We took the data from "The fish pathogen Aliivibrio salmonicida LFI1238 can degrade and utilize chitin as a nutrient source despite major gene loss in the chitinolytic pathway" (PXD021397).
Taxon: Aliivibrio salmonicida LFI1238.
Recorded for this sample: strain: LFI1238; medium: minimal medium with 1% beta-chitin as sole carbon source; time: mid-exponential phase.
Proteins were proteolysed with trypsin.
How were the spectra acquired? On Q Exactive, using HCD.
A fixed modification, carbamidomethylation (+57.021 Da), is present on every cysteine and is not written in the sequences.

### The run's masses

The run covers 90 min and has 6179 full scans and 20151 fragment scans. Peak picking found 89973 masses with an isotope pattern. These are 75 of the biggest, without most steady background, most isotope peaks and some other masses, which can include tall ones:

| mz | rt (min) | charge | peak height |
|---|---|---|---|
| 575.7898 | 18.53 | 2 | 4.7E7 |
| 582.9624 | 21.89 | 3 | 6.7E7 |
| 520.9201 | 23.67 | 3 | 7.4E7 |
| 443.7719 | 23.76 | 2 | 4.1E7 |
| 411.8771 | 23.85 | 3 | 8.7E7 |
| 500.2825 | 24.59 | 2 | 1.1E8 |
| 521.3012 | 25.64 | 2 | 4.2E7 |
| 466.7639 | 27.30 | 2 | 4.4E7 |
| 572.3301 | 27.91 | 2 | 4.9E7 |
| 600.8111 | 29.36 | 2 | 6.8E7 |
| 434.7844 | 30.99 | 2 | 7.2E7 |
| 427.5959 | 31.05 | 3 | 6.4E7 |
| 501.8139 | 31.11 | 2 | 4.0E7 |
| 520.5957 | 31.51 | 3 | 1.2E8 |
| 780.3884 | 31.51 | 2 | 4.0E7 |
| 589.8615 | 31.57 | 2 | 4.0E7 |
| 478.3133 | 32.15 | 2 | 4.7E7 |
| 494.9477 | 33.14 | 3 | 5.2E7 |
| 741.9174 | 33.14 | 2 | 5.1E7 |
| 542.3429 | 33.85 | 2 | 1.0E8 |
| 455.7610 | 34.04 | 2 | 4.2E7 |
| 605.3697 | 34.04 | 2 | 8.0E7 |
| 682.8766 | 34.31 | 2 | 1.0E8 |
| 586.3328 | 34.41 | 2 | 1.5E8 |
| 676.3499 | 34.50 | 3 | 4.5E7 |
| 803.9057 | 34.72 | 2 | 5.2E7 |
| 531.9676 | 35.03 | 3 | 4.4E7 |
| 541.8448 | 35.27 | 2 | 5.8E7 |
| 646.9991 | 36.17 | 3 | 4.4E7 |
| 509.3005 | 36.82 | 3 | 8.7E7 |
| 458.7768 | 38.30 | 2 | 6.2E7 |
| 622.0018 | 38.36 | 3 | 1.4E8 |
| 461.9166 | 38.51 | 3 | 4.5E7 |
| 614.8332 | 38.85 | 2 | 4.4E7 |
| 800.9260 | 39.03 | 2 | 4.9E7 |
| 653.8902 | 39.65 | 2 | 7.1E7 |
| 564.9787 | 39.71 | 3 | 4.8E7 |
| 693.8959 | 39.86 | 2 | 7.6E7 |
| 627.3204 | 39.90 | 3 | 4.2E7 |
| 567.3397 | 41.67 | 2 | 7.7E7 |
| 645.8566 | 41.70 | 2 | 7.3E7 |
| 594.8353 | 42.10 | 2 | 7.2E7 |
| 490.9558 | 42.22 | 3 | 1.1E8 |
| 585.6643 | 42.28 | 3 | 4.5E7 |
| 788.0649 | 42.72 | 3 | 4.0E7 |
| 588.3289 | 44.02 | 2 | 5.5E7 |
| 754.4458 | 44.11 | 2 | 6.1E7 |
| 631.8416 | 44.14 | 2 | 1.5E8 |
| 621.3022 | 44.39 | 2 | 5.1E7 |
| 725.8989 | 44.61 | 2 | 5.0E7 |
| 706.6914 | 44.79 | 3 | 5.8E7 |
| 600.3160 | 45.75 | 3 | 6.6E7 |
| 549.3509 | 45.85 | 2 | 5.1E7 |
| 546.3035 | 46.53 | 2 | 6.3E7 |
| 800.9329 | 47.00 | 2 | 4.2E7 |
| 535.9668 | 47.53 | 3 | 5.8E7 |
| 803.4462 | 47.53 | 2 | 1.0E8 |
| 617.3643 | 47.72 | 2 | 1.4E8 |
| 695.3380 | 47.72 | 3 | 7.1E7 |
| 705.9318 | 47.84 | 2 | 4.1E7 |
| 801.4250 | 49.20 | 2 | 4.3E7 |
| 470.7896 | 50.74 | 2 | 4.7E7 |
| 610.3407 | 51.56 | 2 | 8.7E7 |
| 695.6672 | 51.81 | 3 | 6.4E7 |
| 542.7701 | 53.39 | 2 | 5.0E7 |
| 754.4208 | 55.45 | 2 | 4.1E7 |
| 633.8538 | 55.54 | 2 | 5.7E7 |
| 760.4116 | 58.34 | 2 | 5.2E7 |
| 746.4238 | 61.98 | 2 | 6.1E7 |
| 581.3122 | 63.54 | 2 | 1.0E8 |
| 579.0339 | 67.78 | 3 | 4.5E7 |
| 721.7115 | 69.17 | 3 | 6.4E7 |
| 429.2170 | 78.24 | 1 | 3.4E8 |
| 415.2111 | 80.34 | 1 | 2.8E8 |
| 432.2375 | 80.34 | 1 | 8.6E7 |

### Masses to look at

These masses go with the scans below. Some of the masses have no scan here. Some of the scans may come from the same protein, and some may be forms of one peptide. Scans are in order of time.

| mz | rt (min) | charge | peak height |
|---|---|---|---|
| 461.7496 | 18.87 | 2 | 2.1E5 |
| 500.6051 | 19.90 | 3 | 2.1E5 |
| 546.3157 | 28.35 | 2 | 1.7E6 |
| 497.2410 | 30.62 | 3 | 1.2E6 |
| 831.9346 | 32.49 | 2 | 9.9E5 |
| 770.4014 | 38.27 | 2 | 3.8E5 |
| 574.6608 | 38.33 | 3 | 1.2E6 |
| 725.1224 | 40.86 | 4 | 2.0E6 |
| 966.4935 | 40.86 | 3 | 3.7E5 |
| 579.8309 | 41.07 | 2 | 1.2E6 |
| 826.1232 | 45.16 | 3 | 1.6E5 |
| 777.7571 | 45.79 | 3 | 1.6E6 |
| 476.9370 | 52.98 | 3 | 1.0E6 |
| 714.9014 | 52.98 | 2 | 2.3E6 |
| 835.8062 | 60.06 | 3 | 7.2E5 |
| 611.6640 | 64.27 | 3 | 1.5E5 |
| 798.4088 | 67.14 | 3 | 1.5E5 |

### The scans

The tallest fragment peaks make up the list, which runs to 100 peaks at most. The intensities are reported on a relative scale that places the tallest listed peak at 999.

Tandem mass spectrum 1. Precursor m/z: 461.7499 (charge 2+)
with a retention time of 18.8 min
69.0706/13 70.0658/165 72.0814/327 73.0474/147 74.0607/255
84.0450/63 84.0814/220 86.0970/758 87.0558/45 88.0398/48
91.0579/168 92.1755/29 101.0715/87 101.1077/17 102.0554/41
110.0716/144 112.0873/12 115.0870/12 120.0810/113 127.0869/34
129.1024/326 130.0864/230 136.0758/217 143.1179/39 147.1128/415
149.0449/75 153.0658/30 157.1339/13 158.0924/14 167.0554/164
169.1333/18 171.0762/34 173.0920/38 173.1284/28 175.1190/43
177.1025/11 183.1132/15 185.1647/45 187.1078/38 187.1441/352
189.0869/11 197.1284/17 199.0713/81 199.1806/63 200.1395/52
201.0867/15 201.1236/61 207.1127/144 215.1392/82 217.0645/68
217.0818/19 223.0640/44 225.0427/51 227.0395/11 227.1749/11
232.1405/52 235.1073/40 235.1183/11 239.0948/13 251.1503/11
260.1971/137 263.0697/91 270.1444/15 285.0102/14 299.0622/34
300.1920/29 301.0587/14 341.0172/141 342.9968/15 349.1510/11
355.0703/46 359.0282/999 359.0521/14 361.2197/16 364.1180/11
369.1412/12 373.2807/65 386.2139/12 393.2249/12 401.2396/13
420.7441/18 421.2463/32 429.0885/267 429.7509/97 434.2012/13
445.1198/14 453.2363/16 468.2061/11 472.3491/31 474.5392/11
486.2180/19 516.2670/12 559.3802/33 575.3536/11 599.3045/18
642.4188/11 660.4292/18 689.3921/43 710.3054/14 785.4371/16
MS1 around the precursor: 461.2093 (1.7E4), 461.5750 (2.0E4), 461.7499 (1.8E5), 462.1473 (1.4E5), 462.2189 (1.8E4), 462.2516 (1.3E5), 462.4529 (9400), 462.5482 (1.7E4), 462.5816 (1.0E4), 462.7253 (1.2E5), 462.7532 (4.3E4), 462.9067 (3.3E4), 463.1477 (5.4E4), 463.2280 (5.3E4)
Peaks accounted for:
147.1128 y1
260.1971 y2
373.2807 y3
472.3491 y4
559.3802 y5
660.4292 y6
263.0697 b2
364.1180 b3
129.1024 y1-H2O
130.0864 y1-NH3
642.4188 y6-H2O
199.0713 b2-CH4SO
486.2180 b5-CH4SO
599.3045 b6-CH4SO
429.7509 prec-CH4SO++
453.2363 prec-NH3++
300.1920 internal-SVL
401.2396 internal-TSVL
72.0814 imm. V
74.0607 imm. T
84.0814 imm. K-NH3
86.0970 imm. L/I
88.0398 imm. D
101.1077 imm. K
Potential peptides:
1) M[+15.9949]DTSVLIK [99%]
Source protein: 6-phosphogluconate dehydrogenase, NAD-binding (VSAL_II0284, B6EQR0)

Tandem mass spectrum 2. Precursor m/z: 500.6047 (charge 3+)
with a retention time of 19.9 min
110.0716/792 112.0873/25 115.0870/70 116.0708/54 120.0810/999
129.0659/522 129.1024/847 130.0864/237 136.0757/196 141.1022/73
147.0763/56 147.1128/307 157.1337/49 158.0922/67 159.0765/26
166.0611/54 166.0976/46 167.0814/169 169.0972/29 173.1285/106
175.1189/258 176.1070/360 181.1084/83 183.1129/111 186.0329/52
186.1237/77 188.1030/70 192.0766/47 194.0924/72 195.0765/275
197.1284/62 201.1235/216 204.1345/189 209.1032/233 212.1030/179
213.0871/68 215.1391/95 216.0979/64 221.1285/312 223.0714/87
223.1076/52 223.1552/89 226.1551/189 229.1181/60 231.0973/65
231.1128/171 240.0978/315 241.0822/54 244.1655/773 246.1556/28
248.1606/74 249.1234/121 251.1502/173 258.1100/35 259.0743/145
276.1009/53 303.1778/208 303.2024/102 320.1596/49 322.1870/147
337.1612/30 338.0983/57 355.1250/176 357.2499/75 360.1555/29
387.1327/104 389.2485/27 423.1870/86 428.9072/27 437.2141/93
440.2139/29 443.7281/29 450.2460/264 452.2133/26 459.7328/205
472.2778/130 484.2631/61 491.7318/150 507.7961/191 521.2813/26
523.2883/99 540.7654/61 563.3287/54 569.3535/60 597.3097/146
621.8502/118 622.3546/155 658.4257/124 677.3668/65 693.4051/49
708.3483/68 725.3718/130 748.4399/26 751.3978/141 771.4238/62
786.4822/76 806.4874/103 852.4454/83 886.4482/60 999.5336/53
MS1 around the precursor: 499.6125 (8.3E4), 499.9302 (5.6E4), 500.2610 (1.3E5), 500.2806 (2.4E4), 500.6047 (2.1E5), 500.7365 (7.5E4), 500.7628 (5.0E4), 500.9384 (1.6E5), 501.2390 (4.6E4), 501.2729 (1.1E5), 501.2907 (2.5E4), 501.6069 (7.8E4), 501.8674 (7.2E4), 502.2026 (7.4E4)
Peaks accounted for:
147.1128 y1
244.1655 y2
357.2499 y3
693.4051 y6
806.4874 y7
472.2778 y8++
507.7961 y9++
621.8502 y11++
258.1100 b2
129.1024 y1-H2O
130.0864 y1-NH3
226.1551 y2-H2O
677.3668 y12-NH3++
240.0978 b2-H2O
241.0822 b2-NH3
355.1250 b3-H2O
322.1870 internal-IAH
337.1612 internal-QAH
437.2141 internal-DIAH
450.2460 internal-AHLQ
110.0716 imm. H
Potential peptides:
1) EQDIAHLQAHLPK [99%]
Source protein: aminomethyltransferase (VSAL_II0496, B6ERB8)
Probably mixed in: FTEVGYVGK (2+, m/z 500.26): y2 204.1345, b2 249.1234, y3 303.2024, y5 523.2883, y6 622.3546, y7 751.3978, y8 852.4454

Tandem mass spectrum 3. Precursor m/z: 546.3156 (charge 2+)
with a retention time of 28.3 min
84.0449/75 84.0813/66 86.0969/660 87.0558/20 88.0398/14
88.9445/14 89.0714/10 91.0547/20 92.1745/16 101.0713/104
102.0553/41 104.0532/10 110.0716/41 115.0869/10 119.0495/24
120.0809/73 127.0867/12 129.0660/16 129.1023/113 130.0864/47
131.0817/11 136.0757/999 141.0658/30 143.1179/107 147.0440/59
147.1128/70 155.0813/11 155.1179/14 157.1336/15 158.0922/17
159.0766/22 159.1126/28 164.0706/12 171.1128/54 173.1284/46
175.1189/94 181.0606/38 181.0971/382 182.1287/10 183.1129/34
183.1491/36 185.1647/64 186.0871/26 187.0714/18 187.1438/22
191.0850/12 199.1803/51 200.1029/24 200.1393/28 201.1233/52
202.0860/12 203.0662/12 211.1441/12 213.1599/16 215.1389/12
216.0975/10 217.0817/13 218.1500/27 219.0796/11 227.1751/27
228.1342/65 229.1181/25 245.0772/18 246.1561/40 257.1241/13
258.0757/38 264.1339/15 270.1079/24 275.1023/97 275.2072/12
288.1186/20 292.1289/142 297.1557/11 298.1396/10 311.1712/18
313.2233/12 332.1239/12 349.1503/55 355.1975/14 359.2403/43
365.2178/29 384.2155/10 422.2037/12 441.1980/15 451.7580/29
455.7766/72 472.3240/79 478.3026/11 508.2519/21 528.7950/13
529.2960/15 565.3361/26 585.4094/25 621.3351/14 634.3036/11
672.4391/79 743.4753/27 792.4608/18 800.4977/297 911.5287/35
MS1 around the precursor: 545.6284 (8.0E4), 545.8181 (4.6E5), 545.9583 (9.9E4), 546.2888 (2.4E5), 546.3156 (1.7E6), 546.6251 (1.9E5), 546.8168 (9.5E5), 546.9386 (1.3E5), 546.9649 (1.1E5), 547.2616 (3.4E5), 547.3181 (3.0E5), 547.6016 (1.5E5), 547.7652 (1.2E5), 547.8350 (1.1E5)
Peaks accounted for:
175.1189 y1
246.1561 y2
359.2403 y3
472.3240 y4
585.4094 y5
672.4391 y6
743.4753 y7
800.4977 y8
292.1289 b2
349.1503 b3
158.0922 y1-NH3
911.5287 y9-NH3
455.7766 y9-H2O++
275.1023 b2-NH3
332.1239 b3-NH3
264.1339 a2
129.0660 internal-GA
131.0817 internal-AS-CO
141.0658 internal-AS-H2O
159.0766 internal-AS
173.1284 internal-SI-CO
183.1129 internal-SI-H2O
186.0871 internal-QG
199.1803 internal-IL-CO
201.1233 internal-SI
216.0975 internal-GAS
227.1751 internal-IL
257.1241 internal-QGA
84.0449 imm. Q-NH3
86.0969 imm. L/I
101.0713 imm. Q
136.0757 imm. Y
Potential peptides:
1) YQGASILLAR [99%]
Source protein: 3-isopropylmalate dehydratase small subunit (leuD, B6ELJ7)

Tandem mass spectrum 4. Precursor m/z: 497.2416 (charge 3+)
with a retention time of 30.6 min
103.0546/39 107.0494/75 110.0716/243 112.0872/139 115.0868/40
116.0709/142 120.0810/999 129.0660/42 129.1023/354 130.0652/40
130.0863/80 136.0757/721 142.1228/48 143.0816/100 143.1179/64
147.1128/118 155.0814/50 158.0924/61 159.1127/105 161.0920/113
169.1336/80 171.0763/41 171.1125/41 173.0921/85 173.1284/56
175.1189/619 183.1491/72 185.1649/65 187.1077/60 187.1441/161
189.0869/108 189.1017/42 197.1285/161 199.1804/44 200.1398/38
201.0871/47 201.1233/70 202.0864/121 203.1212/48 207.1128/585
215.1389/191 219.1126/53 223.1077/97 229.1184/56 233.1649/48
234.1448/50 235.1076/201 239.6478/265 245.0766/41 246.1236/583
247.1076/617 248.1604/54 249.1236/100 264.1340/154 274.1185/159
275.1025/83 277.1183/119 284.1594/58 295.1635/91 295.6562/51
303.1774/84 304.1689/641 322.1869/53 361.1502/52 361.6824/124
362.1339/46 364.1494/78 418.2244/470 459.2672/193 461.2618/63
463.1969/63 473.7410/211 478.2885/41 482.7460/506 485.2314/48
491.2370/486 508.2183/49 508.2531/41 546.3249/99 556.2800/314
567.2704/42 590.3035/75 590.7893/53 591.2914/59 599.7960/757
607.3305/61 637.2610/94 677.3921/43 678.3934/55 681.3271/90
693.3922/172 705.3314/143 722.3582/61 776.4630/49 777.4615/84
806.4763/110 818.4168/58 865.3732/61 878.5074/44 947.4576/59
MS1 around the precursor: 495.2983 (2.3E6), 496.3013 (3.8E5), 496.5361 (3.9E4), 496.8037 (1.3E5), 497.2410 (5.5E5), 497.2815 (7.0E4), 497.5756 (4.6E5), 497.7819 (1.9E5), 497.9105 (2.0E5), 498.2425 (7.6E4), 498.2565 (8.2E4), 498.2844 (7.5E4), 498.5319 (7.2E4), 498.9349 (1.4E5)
Peaks accounted for:
175.1189 y1
478.2885 y3
239.6478 y3++
607.3305 y4
304.1689 y4++
722.3582 y5
361.6824 y5++
418.2244 y6++
482.7460 y7++
556.2800 y8++
599.7960 y9++
681.3271 y10++
158.0924 y1-NH3
461.2618 y3-NH3
590.3035 y4-NH3
295.1635 y4-H2O++
295.6562 y4-NH3++
705.3314 y5-NH3
818.4168 y6-NH3
947.4576 y7-NH3
473.7410 y7-H2O++
590.7893 y9-H2O++
274.1185 b2-H2O
275.1025 b2-NH3
361.1502 b3-H2O
362.1339 b3-NH3
508.2183 b4-H2O
637.2610 b5-H2O
865.3732 b7-H2O
264.1340 a2
491.2370 prec-H2O+++
201.1233 internal-ID-CO
207.1128 internal-SF-CO
229.1184 internal-ID
235.1076 internal-SF
245.0766 internal-DE
249.1236 internal-FE-CO
277.1183 internal-FE
364.1494 internal-SFE
112.0872 imm. R-NH3
120.0810 imm. F
136.0757 imm. Y
591.2914 y9-H2O++ M+1
Potential peptides:
1) QYSFEIDEFRR [99%]
Source protein: 3-isopropylmalate dehydratase small subunit (leuD, B6ELJ7)

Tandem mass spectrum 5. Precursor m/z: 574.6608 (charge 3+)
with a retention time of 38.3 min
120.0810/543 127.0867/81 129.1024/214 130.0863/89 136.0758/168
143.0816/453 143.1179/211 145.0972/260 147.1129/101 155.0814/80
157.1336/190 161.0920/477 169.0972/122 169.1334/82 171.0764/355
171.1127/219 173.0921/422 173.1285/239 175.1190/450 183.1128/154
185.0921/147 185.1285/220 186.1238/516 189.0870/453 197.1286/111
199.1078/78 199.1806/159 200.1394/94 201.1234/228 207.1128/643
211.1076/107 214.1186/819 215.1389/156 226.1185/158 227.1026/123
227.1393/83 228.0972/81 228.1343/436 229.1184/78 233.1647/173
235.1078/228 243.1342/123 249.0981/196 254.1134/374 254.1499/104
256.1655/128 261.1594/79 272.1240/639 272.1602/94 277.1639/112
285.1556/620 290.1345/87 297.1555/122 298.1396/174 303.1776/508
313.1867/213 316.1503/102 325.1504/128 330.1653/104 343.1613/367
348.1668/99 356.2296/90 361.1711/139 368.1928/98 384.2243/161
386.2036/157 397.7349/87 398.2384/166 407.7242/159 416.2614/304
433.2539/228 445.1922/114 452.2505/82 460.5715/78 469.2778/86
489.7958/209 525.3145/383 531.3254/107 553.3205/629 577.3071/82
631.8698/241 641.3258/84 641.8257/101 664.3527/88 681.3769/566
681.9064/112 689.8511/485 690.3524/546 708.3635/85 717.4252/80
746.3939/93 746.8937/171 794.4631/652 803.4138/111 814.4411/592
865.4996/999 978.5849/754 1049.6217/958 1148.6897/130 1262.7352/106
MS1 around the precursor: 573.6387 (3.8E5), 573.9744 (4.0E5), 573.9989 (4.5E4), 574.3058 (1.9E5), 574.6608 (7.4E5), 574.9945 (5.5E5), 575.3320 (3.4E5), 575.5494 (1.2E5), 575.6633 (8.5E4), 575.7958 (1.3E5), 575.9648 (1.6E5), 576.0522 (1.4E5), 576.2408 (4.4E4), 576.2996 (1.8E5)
Peaks accounted for:
175.1190 y1
303.1776 y3
416.2614 y4
553.3205 y5
277.1639 y5++
681.3769 y6
794.4631 y7
397.7349 y7++
865.4996 y8
433.2539 y8++
978.5849 y9
489.7958 y9++
1049.6217 y10
525.3145 y10++
1148.6897 y11
1262.7352 y12
631.8698 y12++
189.0870 b2
290.1345 b3
361.1711 b4
664.3527 y6-NH3
171.0764 b2-H2O
272.1240 b3-H2O
343.1613 b4-H2O
161.0920 a2
143.1179 internal-AV-CO
145.0972 internal-TA-CO
155.0814 internal-TA-H2O
157.1336 internal-AL-CO
171.1127 internal-AV
173.0921 internal-TA
185.1285 internal-AL
186.1238 internal-VN-CO
214.1186 internal-VN
254.1499 internal-TAV-H2O
256.1655 internal-ALA
272.1602 internal-TAV
285.1556 internal-AVN
313.1867 internal-VNV
384.2243 internal-AVNV
386.2036 internal-TAVN
398.2384 internal-NVAL
Potential peptides:
1) STTAVNVALALQHLGAR [99%]
Source protein: Iron-sulfur cluster carrier protein (VSAL_I2227, B6EIY6)

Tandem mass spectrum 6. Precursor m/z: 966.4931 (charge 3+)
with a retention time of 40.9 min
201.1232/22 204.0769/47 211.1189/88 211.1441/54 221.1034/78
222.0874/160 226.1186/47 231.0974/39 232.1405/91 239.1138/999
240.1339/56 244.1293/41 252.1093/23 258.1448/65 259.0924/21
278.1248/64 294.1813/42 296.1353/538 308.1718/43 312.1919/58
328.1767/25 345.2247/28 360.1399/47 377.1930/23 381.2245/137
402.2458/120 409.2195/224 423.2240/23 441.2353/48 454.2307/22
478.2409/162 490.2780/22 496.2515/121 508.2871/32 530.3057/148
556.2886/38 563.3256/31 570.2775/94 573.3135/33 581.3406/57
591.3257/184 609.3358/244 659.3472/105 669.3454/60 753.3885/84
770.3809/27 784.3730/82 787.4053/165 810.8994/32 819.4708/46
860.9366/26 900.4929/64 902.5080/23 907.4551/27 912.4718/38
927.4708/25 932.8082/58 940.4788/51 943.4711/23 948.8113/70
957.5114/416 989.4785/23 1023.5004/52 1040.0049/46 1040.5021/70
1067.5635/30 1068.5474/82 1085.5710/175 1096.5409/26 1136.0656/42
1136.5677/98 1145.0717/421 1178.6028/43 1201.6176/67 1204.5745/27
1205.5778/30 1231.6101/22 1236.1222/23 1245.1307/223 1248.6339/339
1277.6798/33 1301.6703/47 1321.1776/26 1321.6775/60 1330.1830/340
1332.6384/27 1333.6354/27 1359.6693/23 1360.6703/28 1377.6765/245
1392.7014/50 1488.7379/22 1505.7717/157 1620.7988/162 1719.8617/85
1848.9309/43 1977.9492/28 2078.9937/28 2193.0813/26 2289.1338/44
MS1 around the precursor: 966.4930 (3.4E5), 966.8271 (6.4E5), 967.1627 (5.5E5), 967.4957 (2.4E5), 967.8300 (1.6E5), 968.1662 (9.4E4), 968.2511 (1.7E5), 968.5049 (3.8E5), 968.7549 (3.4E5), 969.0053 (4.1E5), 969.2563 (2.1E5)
Peaks accounted for:
232.1405 y2
345.2247 y3
402.2458 y4
530.3057 y5
659.3472 y6
787.4053 y7
900.4929 y8
957.5114 y9
1085.5710 y10
1248.6339 y11
1377.6765 y12
1505.7717 y13
753.3885 y13++
1620.7988 y14
810.8994 y14++
1719.8617 y15
1977.9492 y17
989.4785 y17++
2078.9937 y18
1040.0049 y18++
1096.5409 y19++
2289.1338 y20
1145.0717 y20++
1201.6176 y21++
1245.1307 y22++
1301.6703 y23++
1330.1830 y24++
932.8082 y25+++
239.1138 b2
296.1353 b3
409.2195 b4
496.2515 b5
609.3358 b6
819.4708 b8
1178.6028 b11
1277.6798 b12
1392.7014 b13
770.3809 y7-NH3
940.4788 y9-NH3
1067.5635 y10-H2O
1068.5474 y10-NH3
1231.6101 y11-NH3
1359.6693 y12-H2O
1488.7379 y13-NH3
1136.0656 y20-H2O++
1136.5677 y20-NH3++
1236.1222 y22-H2O++
1321.1776 y24-H2O++
1321.6775 y24-NH3++
221.1034 b2-H2O
278.1248 b3-H2O
478.2409 b5-H2O
591.3257 b6-H2O
902.5080 b9-H2O
211.1189 a2
381.2245 a4
581.3406 a6
201.1232 internal-IS
211.1441 internal-LP
231.0974 internal-TE
240.1339 internal-KE-H2O
244.1293 internal-DK
258.1448 internal-KE
259.0924 internal-EE
294.1813 internal-PLT-H2O
308.1718 internal-HGI
312.1919 internal-PLT
360.1399 internal-TEE
441.2353 internal-PLTE
570.2775 internal-PLTEE
669.3454 internal-PLTEEV
1040.5021 y18++ M+1
1360.6703 y12-H2O M+1
Potential peptides:
1) THGISLPLTEEVDKEYQGLQEQGLGR [99%]
Source protein: 6-phosphogluconate dehydrogenase, NAD-binding (VSAL_II0284, B6EQR0)

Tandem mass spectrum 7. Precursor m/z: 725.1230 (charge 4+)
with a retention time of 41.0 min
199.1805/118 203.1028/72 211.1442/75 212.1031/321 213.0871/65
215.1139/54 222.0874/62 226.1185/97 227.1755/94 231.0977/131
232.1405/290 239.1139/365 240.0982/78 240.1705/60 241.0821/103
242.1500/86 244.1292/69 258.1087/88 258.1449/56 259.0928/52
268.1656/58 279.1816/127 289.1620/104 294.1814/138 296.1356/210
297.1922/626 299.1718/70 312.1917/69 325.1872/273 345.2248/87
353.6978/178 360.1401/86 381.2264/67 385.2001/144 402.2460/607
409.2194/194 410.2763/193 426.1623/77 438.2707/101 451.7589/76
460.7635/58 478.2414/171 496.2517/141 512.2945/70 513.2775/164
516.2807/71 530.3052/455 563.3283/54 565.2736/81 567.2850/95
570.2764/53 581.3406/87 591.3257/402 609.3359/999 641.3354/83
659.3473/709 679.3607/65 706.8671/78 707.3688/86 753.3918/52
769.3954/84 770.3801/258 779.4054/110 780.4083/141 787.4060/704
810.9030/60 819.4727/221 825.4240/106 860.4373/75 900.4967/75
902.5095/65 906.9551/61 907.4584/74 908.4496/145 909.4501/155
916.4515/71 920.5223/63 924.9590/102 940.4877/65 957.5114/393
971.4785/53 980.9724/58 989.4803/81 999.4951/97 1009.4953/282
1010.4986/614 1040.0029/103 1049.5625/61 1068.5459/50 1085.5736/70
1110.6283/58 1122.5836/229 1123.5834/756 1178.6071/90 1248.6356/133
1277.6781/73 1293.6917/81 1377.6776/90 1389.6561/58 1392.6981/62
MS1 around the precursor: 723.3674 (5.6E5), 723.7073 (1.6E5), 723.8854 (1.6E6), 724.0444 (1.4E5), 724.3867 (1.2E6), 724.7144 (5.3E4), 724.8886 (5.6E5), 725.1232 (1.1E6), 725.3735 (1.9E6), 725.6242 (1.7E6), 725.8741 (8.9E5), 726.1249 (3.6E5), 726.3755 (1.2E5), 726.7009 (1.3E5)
Same neutral mass as scan 6, at another charge and at about the same time. Shared peaks include that scan's y9, y10, y11, y12, y13++, y14++, y17++ and y18++.
Peaks accounted for:
232.1405 y2
345.2248 y3
402.2460 y4
530.3052 y5
659.3473 y6
787.4060 y7
900.4967 y8
957.5114 y9
1085.5736 y10
1248.6356 y11
1377.6776 y12
753.3918 y13++
810.9030 y14++
860.4373 y15++
924.9590 y16++
989.4803 y17++
1040.0029 y18++
239.1139 b2
296.1356 b3
409.2194 b4
496.2517 b5
609.3359 b6
353.6978 b7++
819.4727 b8
920.5223 b9
460.7635 b9++
1049.5625 b10
1178.6071 b11
1277.6781 b12
1392.6981 b13
825.4240 b15++
906.9551 b16++
999.4951 b18++
908.4496 b25+++
215.1139 y2-NH3
513.2775 y5-NH3
641.3354 y6-H2O
769.3954 y7-H2O
770.3801 y7-NH3
385.2001 y7-H2O++
940.4877 y9-NH3
1068.5459 y10-NH3
916.4515 y16-NH3++
980.9724 y17-NH3++
478.2414 b5-H2O
591.3257 b6-H2O
902.5095 b9-H2O
451.7589 b9-H2O++
516.2807 b10-H2O++
381.2264 a4
581.3406 a6
203.1028 internal-TE-CO
211.1442 internal-LP
213.0871 internal-TE-H2O
231.0977 internal-TE
240.0982 internal-QE-H2O
241.0821 internal-EE-H2O
242.1500 internal-LQ
244.1292 internal-DK
258.1087 internal-QE
258.1449 internal-KE
259.0928 internal-EE
294.1814 internal-PLT-H2O
299.1718 internal-QGL
312.1917 internal-PLT
360.1401 internal-TEE
570.2764 internal-PLTEE
907.4584 b16++ M+1
Potential peptides:
1) THGISLPLTEEVDKEYQGLQEQGLGR [99%]
Source protein: 6-phosphogluconate dehydrogenase, NAD-binding (VSAL_II0284, B6EQR0)

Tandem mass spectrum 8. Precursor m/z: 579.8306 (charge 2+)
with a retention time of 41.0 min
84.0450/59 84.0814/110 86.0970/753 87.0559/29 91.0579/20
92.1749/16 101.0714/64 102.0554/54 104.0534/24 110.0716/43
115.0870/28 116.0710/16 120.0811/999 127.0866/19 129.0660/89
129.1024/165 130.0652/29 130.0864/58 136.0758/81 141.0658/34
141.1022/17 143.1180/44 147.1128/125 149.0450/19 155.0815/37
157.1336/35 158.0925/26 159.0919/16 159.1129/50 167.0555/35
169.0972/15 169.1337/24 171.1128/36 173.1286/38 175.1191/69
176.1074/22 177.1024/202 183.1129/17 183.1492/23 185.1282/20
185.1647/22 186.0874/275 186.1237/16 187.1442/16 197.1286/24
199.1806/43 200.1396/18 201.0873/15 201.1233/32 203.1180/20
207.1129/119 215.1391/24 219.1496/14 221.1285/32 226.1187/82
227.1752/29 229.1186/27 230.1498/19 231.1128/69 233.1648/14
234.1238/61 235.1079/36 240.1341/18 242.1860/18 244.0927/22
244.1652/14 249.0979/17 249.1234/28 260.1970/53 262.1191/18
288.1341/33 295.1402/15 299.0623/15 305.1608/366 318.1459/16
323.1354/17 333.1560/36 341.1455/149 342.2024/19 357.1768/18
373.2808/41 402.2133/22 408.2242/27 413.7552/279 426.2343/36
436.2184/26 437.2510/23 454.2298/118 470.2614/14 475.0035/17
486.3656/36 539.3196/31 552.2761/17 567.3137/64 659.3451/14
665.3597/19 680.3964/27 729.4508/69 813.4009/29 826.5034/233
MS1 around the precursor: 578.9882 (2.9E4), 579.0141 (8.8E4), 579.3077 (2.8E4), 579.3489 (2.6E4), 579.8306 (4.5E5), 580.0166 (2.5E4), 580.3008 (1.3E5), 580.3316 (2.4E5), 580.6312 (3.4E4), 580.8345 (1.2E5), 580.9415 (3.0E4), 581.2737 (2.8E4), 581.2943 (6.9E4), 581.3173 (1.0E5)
Peaks accounted for:
147.1128 y1
260.1970 y2
373.2808 y3
486.3656 y4
729.4508 y7
826.5034 y8
413.7552 y8++
129.0660 b2
186.0874 b3
333.1560 b4
129.1024 y1-H2O
130.0864 y1-NH3
242.1860 y2-H2O
101.0714 a2
158.0925 a3
305.1608 a4
127.0866 internal-PG-CO
155.0815 internal-PG
199.1806 internal-II-CO
201.1233 internal-DI-CO
226.1187 internal-PGA
227.1752 internal-II
229.1186 internal-DI
244.0927 internal-GAD
262.1191 internal-GGF
341.1455 internal-PGAD
342.2024 internal-DII
357.1768 internal-GADI
454.2298 internal-PGADI
567.3137 internal-PGADII
84.0814 imm. K-NH3
86.0970 imm. L/I
120.0811 imm. F
Potential peptides:
1) AGGFPGADIILK [99%]
Source protein: aminomethyltransferase (VSAL_II0496, B6ERB8)

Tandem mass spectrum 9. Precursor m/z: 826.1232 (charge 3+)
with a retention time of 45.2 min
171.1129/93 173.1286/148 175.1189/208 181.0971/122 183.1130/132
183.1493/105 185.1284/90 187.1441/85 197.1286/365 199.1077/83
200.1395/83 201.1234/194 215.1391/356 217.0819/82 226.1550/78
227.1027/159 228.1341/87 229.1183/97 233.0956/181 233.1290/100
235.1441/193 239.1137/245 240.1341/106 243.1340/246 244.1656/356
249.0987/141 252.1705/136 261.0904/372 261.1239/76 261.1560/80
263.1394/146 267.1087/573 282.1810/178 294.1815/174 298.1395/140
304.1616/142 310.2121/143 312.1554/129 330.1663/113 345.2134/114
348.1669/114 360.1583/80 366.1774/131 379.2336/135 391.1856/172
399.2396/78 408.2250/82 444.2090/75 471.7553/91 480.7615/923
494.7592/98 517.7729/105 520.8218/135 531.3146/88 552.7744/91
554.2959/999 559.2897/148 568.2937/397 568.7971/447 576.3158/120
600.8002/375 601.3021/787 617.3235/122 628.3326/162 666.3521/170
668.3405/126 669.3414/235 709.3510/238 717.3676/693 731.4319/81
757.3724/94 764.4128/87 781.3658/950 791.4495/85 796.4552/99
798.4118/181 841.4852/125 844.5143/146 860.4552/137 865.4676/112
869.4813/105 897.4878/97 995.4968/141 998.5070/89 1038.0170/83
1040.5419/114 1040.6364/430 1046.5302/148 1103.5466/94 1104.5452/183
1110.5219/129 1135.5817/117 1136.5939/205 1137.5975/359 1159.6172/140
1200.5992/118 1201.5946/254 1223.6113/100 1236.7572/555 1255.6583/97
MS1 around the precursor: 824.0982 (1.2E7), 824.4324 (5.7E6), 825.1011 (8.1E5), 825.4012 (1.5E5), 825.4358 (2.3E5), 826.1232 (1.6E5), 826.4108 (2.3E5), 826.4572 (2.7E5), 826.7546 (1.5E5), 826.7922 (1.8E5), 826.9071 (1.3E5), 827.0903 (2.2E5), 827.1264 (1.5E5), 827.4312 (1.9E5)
Peaks accounted for: no ion series assigned
Potential peptides: not identified
Seems to contain ions of: AKEDAIELQGTVLDTLPNTM[+15.9949]FR (3+, m/z 826.76): y1 175.1189, b2 200.1395, b4 444.2090, b6 628.3326, b7 757.3724, y6 781.3658, y8 995.4968, y9 1110.5219, y10 1223.6113, b12 1255.6583

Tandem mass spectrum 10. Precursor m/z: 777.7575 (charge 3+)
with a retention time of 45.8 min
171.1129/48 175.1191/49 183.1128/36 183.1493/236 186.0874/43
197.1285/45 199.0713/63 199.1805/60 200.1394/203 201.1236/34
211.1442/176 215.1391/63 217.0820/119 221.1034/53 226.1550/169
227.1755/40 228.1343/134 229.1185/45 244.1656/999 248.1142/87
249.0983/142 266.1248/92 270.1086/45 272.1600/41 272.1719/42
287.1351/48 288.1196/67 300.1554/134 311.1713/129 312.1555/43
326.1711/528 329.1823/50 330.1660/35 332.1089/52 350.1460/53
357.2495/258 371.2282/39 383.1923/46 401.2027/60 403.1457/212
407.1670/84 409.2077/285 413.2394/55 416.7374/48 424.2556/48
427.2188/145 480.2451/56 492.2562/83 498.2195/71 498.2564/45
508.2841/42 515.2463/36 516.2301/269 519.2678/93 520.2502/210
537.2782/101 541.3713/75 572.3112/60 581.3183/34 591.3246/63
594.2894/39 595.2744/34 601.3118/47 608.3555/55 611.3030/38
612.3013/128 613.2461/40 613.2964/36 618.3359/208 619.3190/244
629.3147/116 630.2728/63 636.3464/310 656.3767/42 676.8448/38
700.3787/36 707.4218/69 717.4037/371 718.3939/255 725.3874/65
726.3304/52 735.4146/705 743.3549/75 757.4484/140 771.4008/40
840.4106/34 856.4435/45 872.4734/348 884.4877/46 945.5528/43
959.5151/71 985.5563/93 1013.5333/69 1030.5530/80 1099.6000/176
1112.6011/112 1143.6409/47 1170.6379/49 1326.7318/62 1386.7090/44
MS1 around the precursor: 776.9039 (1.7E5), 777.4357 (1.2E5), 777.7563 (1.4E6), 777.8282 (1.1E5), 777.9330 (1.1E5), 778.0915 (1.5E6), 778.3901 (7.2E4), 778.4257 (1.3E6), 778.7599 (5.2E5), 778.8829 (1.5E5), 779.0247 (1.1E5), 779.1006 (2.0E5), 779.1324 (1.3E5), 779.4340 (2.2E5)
Peaks accounted for:
244.1656 y2
357.2495 y3
541.3713 y5
757.4484 y7
872.4734 y8
985.5563 y9
1099.6000 y10
1170.6379 y11
1386.7090 y13
266.1248 b2
537.2782 b5
636.3464 b6
735.4146 b7
416.7374 b8++
945.5528 b9
581.3183 b11++
226.1550 y2-H2O
248.1142 b2-H2O
249.0983 b2-NH3
350.1460 b3-NH3
407.1670 b4-NH3
519.2678 b5-H2O
520.2502 b5-NH3
618.3359 b6-H2O
619.3190 b6-NH3
717.4037 b7-H2O
718.3939 b7-NH3
572.3112 b11-H2O++
608.3555 a6
707.4218 a7
171.1129 internal-GL
183.1493 internal-PL-CO
186.0874 internal-AN
197.1285 internal-VP
199.0713 internal-DT-H2O
199.1805 internal-II-CO
200.1394 internal-NI-CO
201.1236 internal-LD-CO
211.1442 internal-PL
217.0820 internal-DT
227.1755 internal-II
228.1343 internal-NI
229.1185 internal-LD
270.1086 internal-DTA-H2O
272.1600 internal-TGL
287.1351 internal-TAN
288.1196 internal-DTA
300.1554 internal-DAI
312.1555 internal-LDT-H2O
326.1711 internal-PLD
330.1660 internal-LDT
332.1089 internal-DTD
371.2282 internal-TGLV
401.2027 internal-LDTA
403.1457 internal-DTDA
413.2394 internal-DAII
427.2188 internal-PLDT
498.2564 internal-PLDTA
612.3013 internal-PLDTAN
Potential peptides:
1) QHTGLVVPLDTANIDTDAIIPK [99%]
Source protein: 3-isopropylmalate dehydratase small subunit (leuD, B6ELJ7)

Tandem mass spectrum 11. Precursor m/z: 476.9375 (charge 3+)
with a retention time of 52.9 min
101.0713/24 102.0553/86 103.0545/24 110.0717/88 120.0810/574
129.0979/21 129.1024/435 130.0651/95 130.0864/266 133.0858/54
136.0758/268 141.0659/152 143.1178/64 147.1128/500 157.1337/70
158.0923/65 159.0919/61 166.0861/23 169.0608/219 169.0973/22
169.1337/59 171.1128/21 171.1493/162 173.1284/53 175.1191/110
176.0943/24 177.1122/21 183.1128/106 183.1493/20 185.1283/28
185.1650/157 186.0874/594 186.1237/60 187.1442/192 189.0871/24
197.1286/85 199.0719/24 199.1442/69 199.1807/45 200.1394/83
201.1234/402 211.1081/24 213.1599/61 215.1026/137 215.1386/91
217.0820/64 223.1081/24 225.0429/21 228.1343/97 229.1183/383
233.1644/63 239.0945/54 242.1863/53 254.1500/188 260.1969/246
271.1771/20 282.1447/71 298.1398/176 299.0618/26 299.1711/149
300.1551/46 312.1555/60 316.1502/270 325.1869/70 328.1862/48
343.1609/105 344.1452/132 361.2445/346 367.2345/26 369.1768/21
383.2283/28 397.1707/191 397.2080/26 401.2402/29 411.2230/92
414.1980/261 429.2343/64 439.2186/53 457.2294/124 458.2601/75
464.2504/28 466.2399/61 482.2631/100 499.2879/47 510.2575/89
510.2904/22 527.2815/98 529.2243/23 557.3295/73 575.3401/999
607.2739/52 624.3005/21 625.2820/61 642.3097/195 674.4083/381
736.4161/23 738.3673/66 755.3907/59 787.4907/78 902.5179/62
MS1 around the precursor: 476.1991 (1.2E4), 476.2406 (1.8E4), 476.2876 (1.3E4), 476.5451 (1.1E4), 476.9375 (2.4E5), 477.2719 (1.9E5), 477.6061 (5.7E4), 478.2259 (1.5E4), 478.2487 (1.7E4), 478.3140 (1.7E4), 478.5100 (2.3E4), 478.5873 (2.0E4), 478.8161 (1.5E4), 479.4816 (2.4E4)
Peaks accounted for:
147.1128 y1
260.1969 y2
361.2445 y3
575.3401 y5
674.4083 y6
787.4907 y7
902.5179 y8
186.0874 b2
299.1711 b3
414.1980 b4
527.2815 b5
642.3097 b6
755.3907 b7
129.1024 y1-H2O
130.0864 y1-NH3
242.1863 y2-H2O
458.2601 y4-H2O
557.3295 y5-H2O
169.0608 b2-NH3
282.1447 b3-NH3
397.1707 b4-NH3
510.2575 b5-NH3
624.3005 b6-H2O
625.2820 b6-NH3
738.3673 b7-NH3
158.0923 a2
271.1771 a3
499.2879 a5
171.1493 internal-VV-CO
185.1650 internal-LV-CO
187.1442 internal-TL-CO
189.0871 internal-DT-CO
197.1286 internal-TL-H2O
199.0719 internal-DT-H2O
199.1442 internal-VV
200.1394 internal-NL-CO
201.1234 internal-LD-CO
213.1599 internal-LV
215.1026 internal-VD
215.1386 internal-TL
217.0820 internal-DT
228.1343 internal-NL
229.1183 internal-LD
298.1398 internal-VDT-H2O
316.1502 internal-VDT
328.1862 internal-DLV
343.1609 internal-NLD
344.1452 internal-DID
429.2343 internal-VDTL
457.2294 internal-LDID
Potential peptides:
1) ANLDIDLVVDTLK [99%]
Source protein: 6-phosphogluconate dehydrogenase, NAD-binding (VSAL_II0284, B6EQR0)

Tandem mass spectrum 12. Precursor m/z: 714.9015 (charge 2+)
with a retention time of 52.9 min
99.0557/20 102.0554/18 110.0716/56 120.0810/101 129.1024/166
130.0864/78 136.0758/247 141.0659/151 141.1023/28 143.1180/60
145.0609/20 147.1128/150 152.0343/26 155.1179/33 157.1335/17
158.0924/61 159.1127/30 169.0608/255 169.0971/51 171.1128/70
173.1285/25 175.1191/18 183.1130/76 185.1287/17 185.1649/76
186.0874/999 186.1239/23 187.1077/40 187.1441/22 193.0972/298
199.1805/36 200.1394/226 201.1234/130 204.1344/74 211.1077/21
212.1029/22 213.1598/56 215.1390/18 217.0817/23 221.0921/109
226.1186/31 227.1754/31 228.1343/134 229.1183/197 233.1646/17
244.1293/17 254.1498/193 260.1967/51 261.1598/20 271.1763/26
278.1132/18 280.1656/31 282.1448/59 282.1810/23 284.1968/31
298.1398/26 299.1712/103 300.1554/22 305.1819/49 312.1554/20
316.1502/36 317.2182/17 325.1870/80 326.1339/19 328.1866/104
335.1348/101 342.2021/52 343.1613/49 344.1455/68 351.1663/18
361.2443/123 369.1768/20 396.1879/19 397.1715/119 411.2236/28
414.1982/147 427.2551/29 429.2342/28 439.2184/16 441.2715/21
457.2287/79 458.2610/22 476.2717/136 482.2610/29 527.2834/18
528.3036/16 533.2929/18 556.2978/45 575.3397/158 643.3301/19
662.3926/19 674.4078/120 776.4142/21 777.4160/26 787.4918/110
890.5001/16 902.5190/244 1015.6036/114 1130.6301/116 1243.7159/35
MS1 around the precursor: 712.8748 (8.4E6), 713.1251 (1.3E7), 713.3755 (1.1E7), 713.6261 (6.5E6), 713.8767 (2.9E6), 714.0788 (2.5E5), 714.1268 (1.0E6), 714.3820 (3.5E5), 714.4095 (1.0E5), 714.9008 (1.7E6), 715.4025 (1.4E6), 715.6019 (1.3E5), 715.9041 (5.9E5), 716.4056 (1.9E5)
The same neutral mass as scan 11, in a different charge state and at about the same time. Recurring here: scan 11's b5, y1, y2, y3, y5, y6, y7 and y8.
Peaks accounted for:
147.1128 y1
260.1967 y2
361.2443 y3
476.2717 y4
575.3397 y5
674.4078 y6
787.4918 y7
902.5190 y8
1015.6036 y9
1130.6301 y10
1243.7159 y11
186.0874 b2
299.1712 b3
414.1982 b4
527.2834 b5
129.1024 y1-H2O
130.0864 y1-NH3
458.2610 y4-H2O
169.0608 b2-NH3
282.1448 b3-NH3
396.1879 b4-H2O
397.1715 b4-NH3
158.0924 a2
271.1763 a3
185.1649 internal-LV-CO
187.1441 internal-TL-CO
200.1394 internal-NL-CO
201.1234 internal-LD-CO
213.1598 internal-LV
215.1390 internal-TL
217.0817 internal-DT
228.1343 internal-NL
229.1183 internal-LD
298.1398 internal-VDT-H2O
316.1502 internal-VDT
328.1866 internal-DLV
342.2021 internal-LDI
343.1613 internal-NLD
344.1455 internal-DID
427.2551 internal-DLVV
429.2342 internal-VDTL
441.2715 internal-IDLV
457.2287 internal-LDID
Potential peptides:
1) ANLDIDLVVDTLK [99%]
Source protein: 6-phosphogluconate dehydrogenase, NAD-binding (VSAL_II0284, B6EQR0)

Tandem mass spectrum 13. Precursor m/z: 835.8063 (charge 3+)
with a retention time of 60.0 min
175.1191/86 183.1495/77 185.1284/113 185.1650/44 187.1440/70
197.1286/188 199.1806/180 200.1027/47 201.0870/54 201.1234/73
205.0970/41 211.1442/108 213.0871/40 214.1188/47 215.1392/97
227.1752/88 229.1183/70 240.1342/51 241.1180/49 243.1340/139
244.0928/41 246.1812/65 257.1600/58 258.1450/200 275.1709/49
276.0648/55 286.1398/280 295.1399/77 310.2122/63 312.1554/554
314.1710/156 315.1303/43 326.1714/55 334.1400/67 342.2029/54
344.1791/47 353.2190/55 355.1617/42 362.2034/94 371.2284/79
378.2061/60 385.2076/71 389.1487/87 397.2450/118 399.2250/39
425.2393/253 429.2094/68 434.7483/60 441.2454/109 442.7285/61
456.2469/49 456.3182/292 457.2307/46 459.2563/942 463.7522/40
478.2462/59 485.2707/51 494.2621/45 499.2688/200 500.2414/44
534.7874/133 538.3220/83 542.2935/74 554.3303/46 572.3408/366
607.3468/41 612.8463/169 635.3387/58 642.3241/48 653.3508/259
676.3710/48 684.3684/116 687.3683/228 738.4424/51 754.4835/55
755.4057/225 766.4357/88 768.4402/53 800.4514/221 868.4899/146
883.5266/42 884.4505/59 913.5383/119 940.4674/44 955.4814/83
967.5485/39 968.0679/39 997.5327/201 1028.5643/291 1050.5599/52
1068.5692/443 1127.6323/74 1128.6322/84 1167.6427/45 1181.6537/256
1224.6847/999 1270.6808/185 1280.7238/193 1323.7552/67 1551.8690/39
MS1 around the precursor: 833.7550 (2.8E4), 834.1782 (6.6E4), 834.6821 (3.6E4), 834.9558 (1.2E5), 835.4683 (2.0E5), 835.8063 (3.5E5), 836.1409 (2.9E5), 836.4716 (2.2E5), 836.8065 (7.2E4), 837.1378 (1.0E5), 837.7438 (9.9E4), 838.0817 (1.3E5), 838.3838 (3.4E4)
Peaks accounted for:
275.1709 y2
362.2034 y3
459.2563 y4
572.3408 y5
687.3683 y6
800.4514 y7
913.5383 y8
1028.5643 y9
1127.6323 y10
1224.6847 y11
612.8463 y11++
1323.7552 y12
542.2935 b6
684.3684 b8
755.4057 b9
378.2061 b9++
868.4899 b10
434.7483 b10++
997.5327 b11
499.2688 b11++
1068.5692 b12
534.7874 b12++
1181.6537 b13
1280.7238 b14
257.1600 y2-H2O
258.1450 y2-NH3
441.2454 y4-H2O
554.3303 y5-H2O
1050.5599 b12-H2O
183.1495 internal-LP-CO
185.1284 internal-AL
197.1286 internal-VP
199.1806 internal-II-CO
200.1027 internal-GAA
201.0870 internal-EA
201.1234 internal-DI-CO
211.1442 internal-LP
214.1188 internal-AAA
215.1392 internal-LE-CO
227.1752 internal-II
229.1183 internal-DI
243.1340 internal-LE
244.0928 internal-DGA
310.2122 internal-LVP
312.1554 internal-PVD
314.1710 internal-ALE
315.1303 internal-DGAA
326.1714 internal-DLP
342.2029 internal-DII
385.2076 internal-AALE
425.2393 internal-PVDI
457.2307 internal-DIID
538.3220 internal-PVDII
653.3508 internal-PVDIID
1128.6322 y10 M+1
Potential peptides:
1) LKGDGAAAALEALVPVDIIDLPSQK picked at isotope +1 [99%]
Source protein: aminomethyltransferase (VSAL_II0496, B6ERB8)

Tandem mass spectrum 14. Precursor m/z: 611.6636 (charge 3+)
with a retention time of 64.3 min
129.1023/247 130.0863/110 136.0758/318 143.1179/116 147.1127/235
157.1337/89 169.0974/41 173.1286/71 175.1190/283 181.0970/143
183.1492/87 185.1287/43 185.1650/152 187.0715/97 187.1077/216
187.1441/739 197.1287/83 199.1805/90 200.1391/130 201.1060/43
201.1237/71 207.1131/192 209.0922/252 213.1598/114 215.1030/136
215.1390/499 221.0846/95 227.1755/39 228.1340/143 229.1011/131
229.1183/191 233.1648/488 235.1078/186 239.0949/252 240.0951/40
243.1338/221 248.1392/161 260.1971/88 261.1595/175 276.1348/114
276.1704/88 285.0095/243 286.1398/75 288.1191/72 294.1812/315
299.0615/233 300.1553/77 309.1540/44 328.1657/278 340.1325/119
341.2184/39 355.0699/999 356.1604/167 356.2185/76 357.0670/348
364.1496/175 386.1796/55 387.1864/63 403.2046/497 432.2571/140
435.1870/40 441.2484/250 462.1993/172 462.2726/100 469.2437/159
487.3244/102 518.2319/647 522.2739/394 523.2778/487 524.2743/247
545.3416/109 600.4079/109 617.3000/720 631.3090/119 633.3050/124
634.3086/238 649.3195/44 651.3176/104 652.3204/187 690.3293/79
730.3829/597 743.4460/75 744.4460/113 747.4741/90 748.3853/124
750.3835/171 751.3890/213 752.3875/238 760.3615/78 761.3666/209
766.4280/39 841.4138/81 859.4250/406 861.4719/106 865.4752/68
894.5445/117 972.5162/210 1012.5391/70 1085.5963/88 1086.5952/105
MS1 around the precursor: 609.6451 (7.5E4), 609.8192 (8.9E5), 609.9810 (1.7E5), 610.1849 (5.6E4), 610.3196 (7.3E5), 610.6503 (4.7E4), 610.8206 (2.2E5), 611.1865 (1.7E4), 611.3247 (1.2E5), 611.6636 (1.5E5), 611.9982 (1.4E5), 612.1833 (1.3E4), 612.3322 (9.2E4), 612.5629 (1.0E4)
Peaks accounted for:
175.1190 y1
403.2046 y3
518.2319 y4
617.3000 y5
309.1540 y5++
730.3829 y6
859.4250 y7
972.5162 y8
1085.5963 y9
215.1390 b2
649.3195 b6
748.3853 b7
861.4719 b8
386.1796 y3-NH3
841.4138 y7-H2O
197.1287 b2-H2O
631.3090 b6-H2O
187.1441 a2
286.1398 internal-DAV
288.1191 internal-TDA
356.2185 internal-LLE
364.1496 internal-FTD
387.1864 internal-TDAV
435.1870 internal-FTDA
1086.5952 y9 M+1
Potential peptides:
1) TLFTDAVLLELVDNNR [99%]
Source protein: Iron transporterer, plasmic binding protein (VSAL_II1074, B6EPW5)
Probably mixed in: YGGLSEM[+15.9949]AIFFIGGIIK (3+, m/z 611.33): y1 147.1127, y2 260.1971, y5 487.3244, y6 600.4079, y7 747.4741, y8 894.5445

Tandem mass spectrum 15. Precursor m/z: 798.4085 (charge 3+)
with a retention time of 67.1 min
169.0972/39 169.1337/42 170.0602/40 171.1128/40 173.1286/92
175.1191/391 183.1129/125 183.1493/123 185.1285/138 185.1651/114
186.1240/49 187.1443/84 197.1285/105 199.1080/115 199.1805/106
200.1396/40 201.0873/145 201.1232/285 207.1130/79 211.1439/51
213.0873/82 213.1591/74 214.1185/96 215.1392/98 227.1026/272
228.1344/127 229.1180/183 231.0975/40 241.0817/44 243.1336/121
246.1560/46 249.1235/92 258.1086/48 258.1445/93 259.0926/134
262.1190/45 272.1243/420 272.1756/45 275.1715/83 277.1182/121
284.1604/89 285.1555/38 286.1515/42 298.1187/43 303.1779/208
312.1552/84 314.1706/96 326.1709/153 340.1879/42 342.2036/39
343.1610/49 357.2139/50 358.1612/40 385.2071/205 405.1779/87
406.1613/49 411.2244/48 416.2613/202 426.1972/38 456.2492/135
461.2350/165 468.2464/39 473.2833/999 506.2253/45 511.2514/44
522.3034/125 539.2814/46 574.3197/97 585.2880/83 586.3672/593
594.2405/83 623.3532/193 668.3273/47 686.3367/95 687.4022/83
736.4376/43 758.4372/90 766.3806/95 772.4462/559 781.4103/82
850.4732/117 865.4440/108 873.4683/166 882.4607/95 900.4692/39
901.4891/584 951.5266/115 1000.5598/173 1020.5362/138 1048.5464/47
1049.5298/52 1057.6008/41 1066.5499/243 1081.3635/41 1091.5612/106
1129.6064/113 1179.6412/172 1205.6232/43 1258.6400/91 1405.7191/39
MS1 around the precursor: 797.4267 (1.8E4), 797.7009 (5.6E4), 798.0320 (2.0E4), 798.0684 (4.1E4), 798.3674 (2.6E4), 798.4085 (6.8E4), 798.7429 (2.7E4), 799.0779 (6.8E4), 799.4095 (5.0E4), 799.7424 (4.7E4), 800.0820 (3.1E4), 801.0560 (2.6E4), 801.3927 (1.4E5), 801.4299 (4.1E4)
Peaks accounted for:
175.1191 y1
246.1560 y2
303.1779 y3
416.2613 y4
473.2833 y5
586.3672 y6
772.4462 y7
901.4891 y8
1000.5598 y9
1129.6064 y10
1258.6400 y11
1405.7191 y12
272.1243 b3
385.2071 b4
456.2492 b5
585.2880 b6
686.3367 b7
900.4692 b9
286.1515 y3-NH3
668.3273 b7-H2O
781.4103 b8-H2O
882.4607 b9-H2O
357.2139 a4
171.1128 internal-IG
185.1285 internal-LA
187.1443 internal-TL-CO
197.1285 internal-TL-H2O
201.0873 internal-AE
201.1232 internal-EV-CO
213.0873 internal-ET-H2O
215.1392 internal-TL
228.1344 internal-GLG
229.1180 internal-EV
231.0975 internal-ET
241.0817 internal-EE-H2O
243.1336 internal-EL
249.1235 internal-FE-CO
259.0926 internal-EE
277.1182 internal-FE
314.1706 internal-AEL
358.1612 internal-EEV
406.1613 internal-FEE
Potential peptides:
1) AAELAETLTSFEEVEWIGLGAR picked at isotope +1 [99%]
Source protein: aminomethyltransferase (VSAL_II0496, B6ERB8)

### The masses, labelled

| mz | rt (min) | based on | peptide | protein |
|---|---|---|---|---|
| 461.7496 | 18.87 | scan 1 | M[+15.9949]DTSVLIK | 6-phosphogluconate dehydrogenase, NAD-binding (B6EQR0) |
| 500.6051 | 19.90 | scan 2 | EQDIAHLQAHLPK | aminomethyltransferase (B6ERB8) |
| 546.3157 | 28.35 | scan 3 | YQGASILLAR | leuD |
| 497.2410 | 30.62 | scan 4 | QYSFEIDEFRR | leuD |
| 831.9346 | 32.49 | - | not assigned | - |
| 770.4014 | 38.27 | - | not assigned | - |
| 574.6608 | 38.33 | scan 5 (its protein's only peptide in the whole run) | STTAVNVALALQHLGAR | Iron-sulfur cluster carrier protein (B6EIY6) (rests on one peptide) |
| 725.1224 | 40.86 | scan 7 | THGISLPLTEEVDKEYQGLQEQGLGR | 6-phosphogluconate dehydrogenase, NAD-binding (B6EQR0) |
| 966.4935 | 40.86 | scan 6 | THGISLPLTEEVDKEYQGLQEQGLGR | 6-phosphogluconate dehydrogenase, NAD-binding (B6EQR0) |
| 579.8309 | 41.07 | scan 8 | AGGFPGADIILK | aminomethyltransferase (B6ERB8) |
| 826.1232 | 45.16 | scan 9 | not assigned | - |
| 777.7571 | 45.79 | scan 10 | QHTGLVVPLDTANIDTDAIIPK | leuD |
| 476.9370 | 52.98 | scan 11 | ANLDIDLVVDTLK | 6-phosphogluconate dehydrogenase, NAD-binding (B6EQR0) |
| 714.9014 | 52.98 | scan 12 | ANLDIDLVVDTLK | 6-phosphogluconate dehydrogenase, NAD-binding (B6EQR0) |
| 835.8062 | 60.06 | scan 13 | LKGDGAAAALEALVPVDIIDLPSQK picked at isotope +1 | aminomethyltransferase (B6ERB8) |
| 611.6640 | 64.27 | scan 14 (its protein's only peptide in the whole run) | TLFTDAVLLELVDNNR | Iron transporterer, plasmic binding protein (B6EPW5) (rests on one peptide) |
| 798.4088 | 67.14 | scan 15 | AAELAETLTSFEEVEWIGLGAR picked at isotope +1 | aminomethyltransferase (B6ERB8) |

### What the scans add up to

- Scans 1, 6, 7, 11 and 12: 3 peptides of 6-phosphogluconate dehydrogenase, NAD-binding (VSAL_II0284, B6EQR0). These scans cover residues 198-210 and 253-286 of its 292 residues.
- Scans 2, 8, 13 and 15: 4 peptides of aminomethyltransferase (VSAL_II0496, B6ERB8). These scans cover residues 61-85, 121-133, 204-225 and 267-278 of its 372 residues.
- Scans 3, 4 and 10: 3 peptides of 3-isopropylmalate dehydratase small subunit (leuD, B6ELJ7). These scans cover residues 6-27, 67-76 and 158-168 of its 200 residues.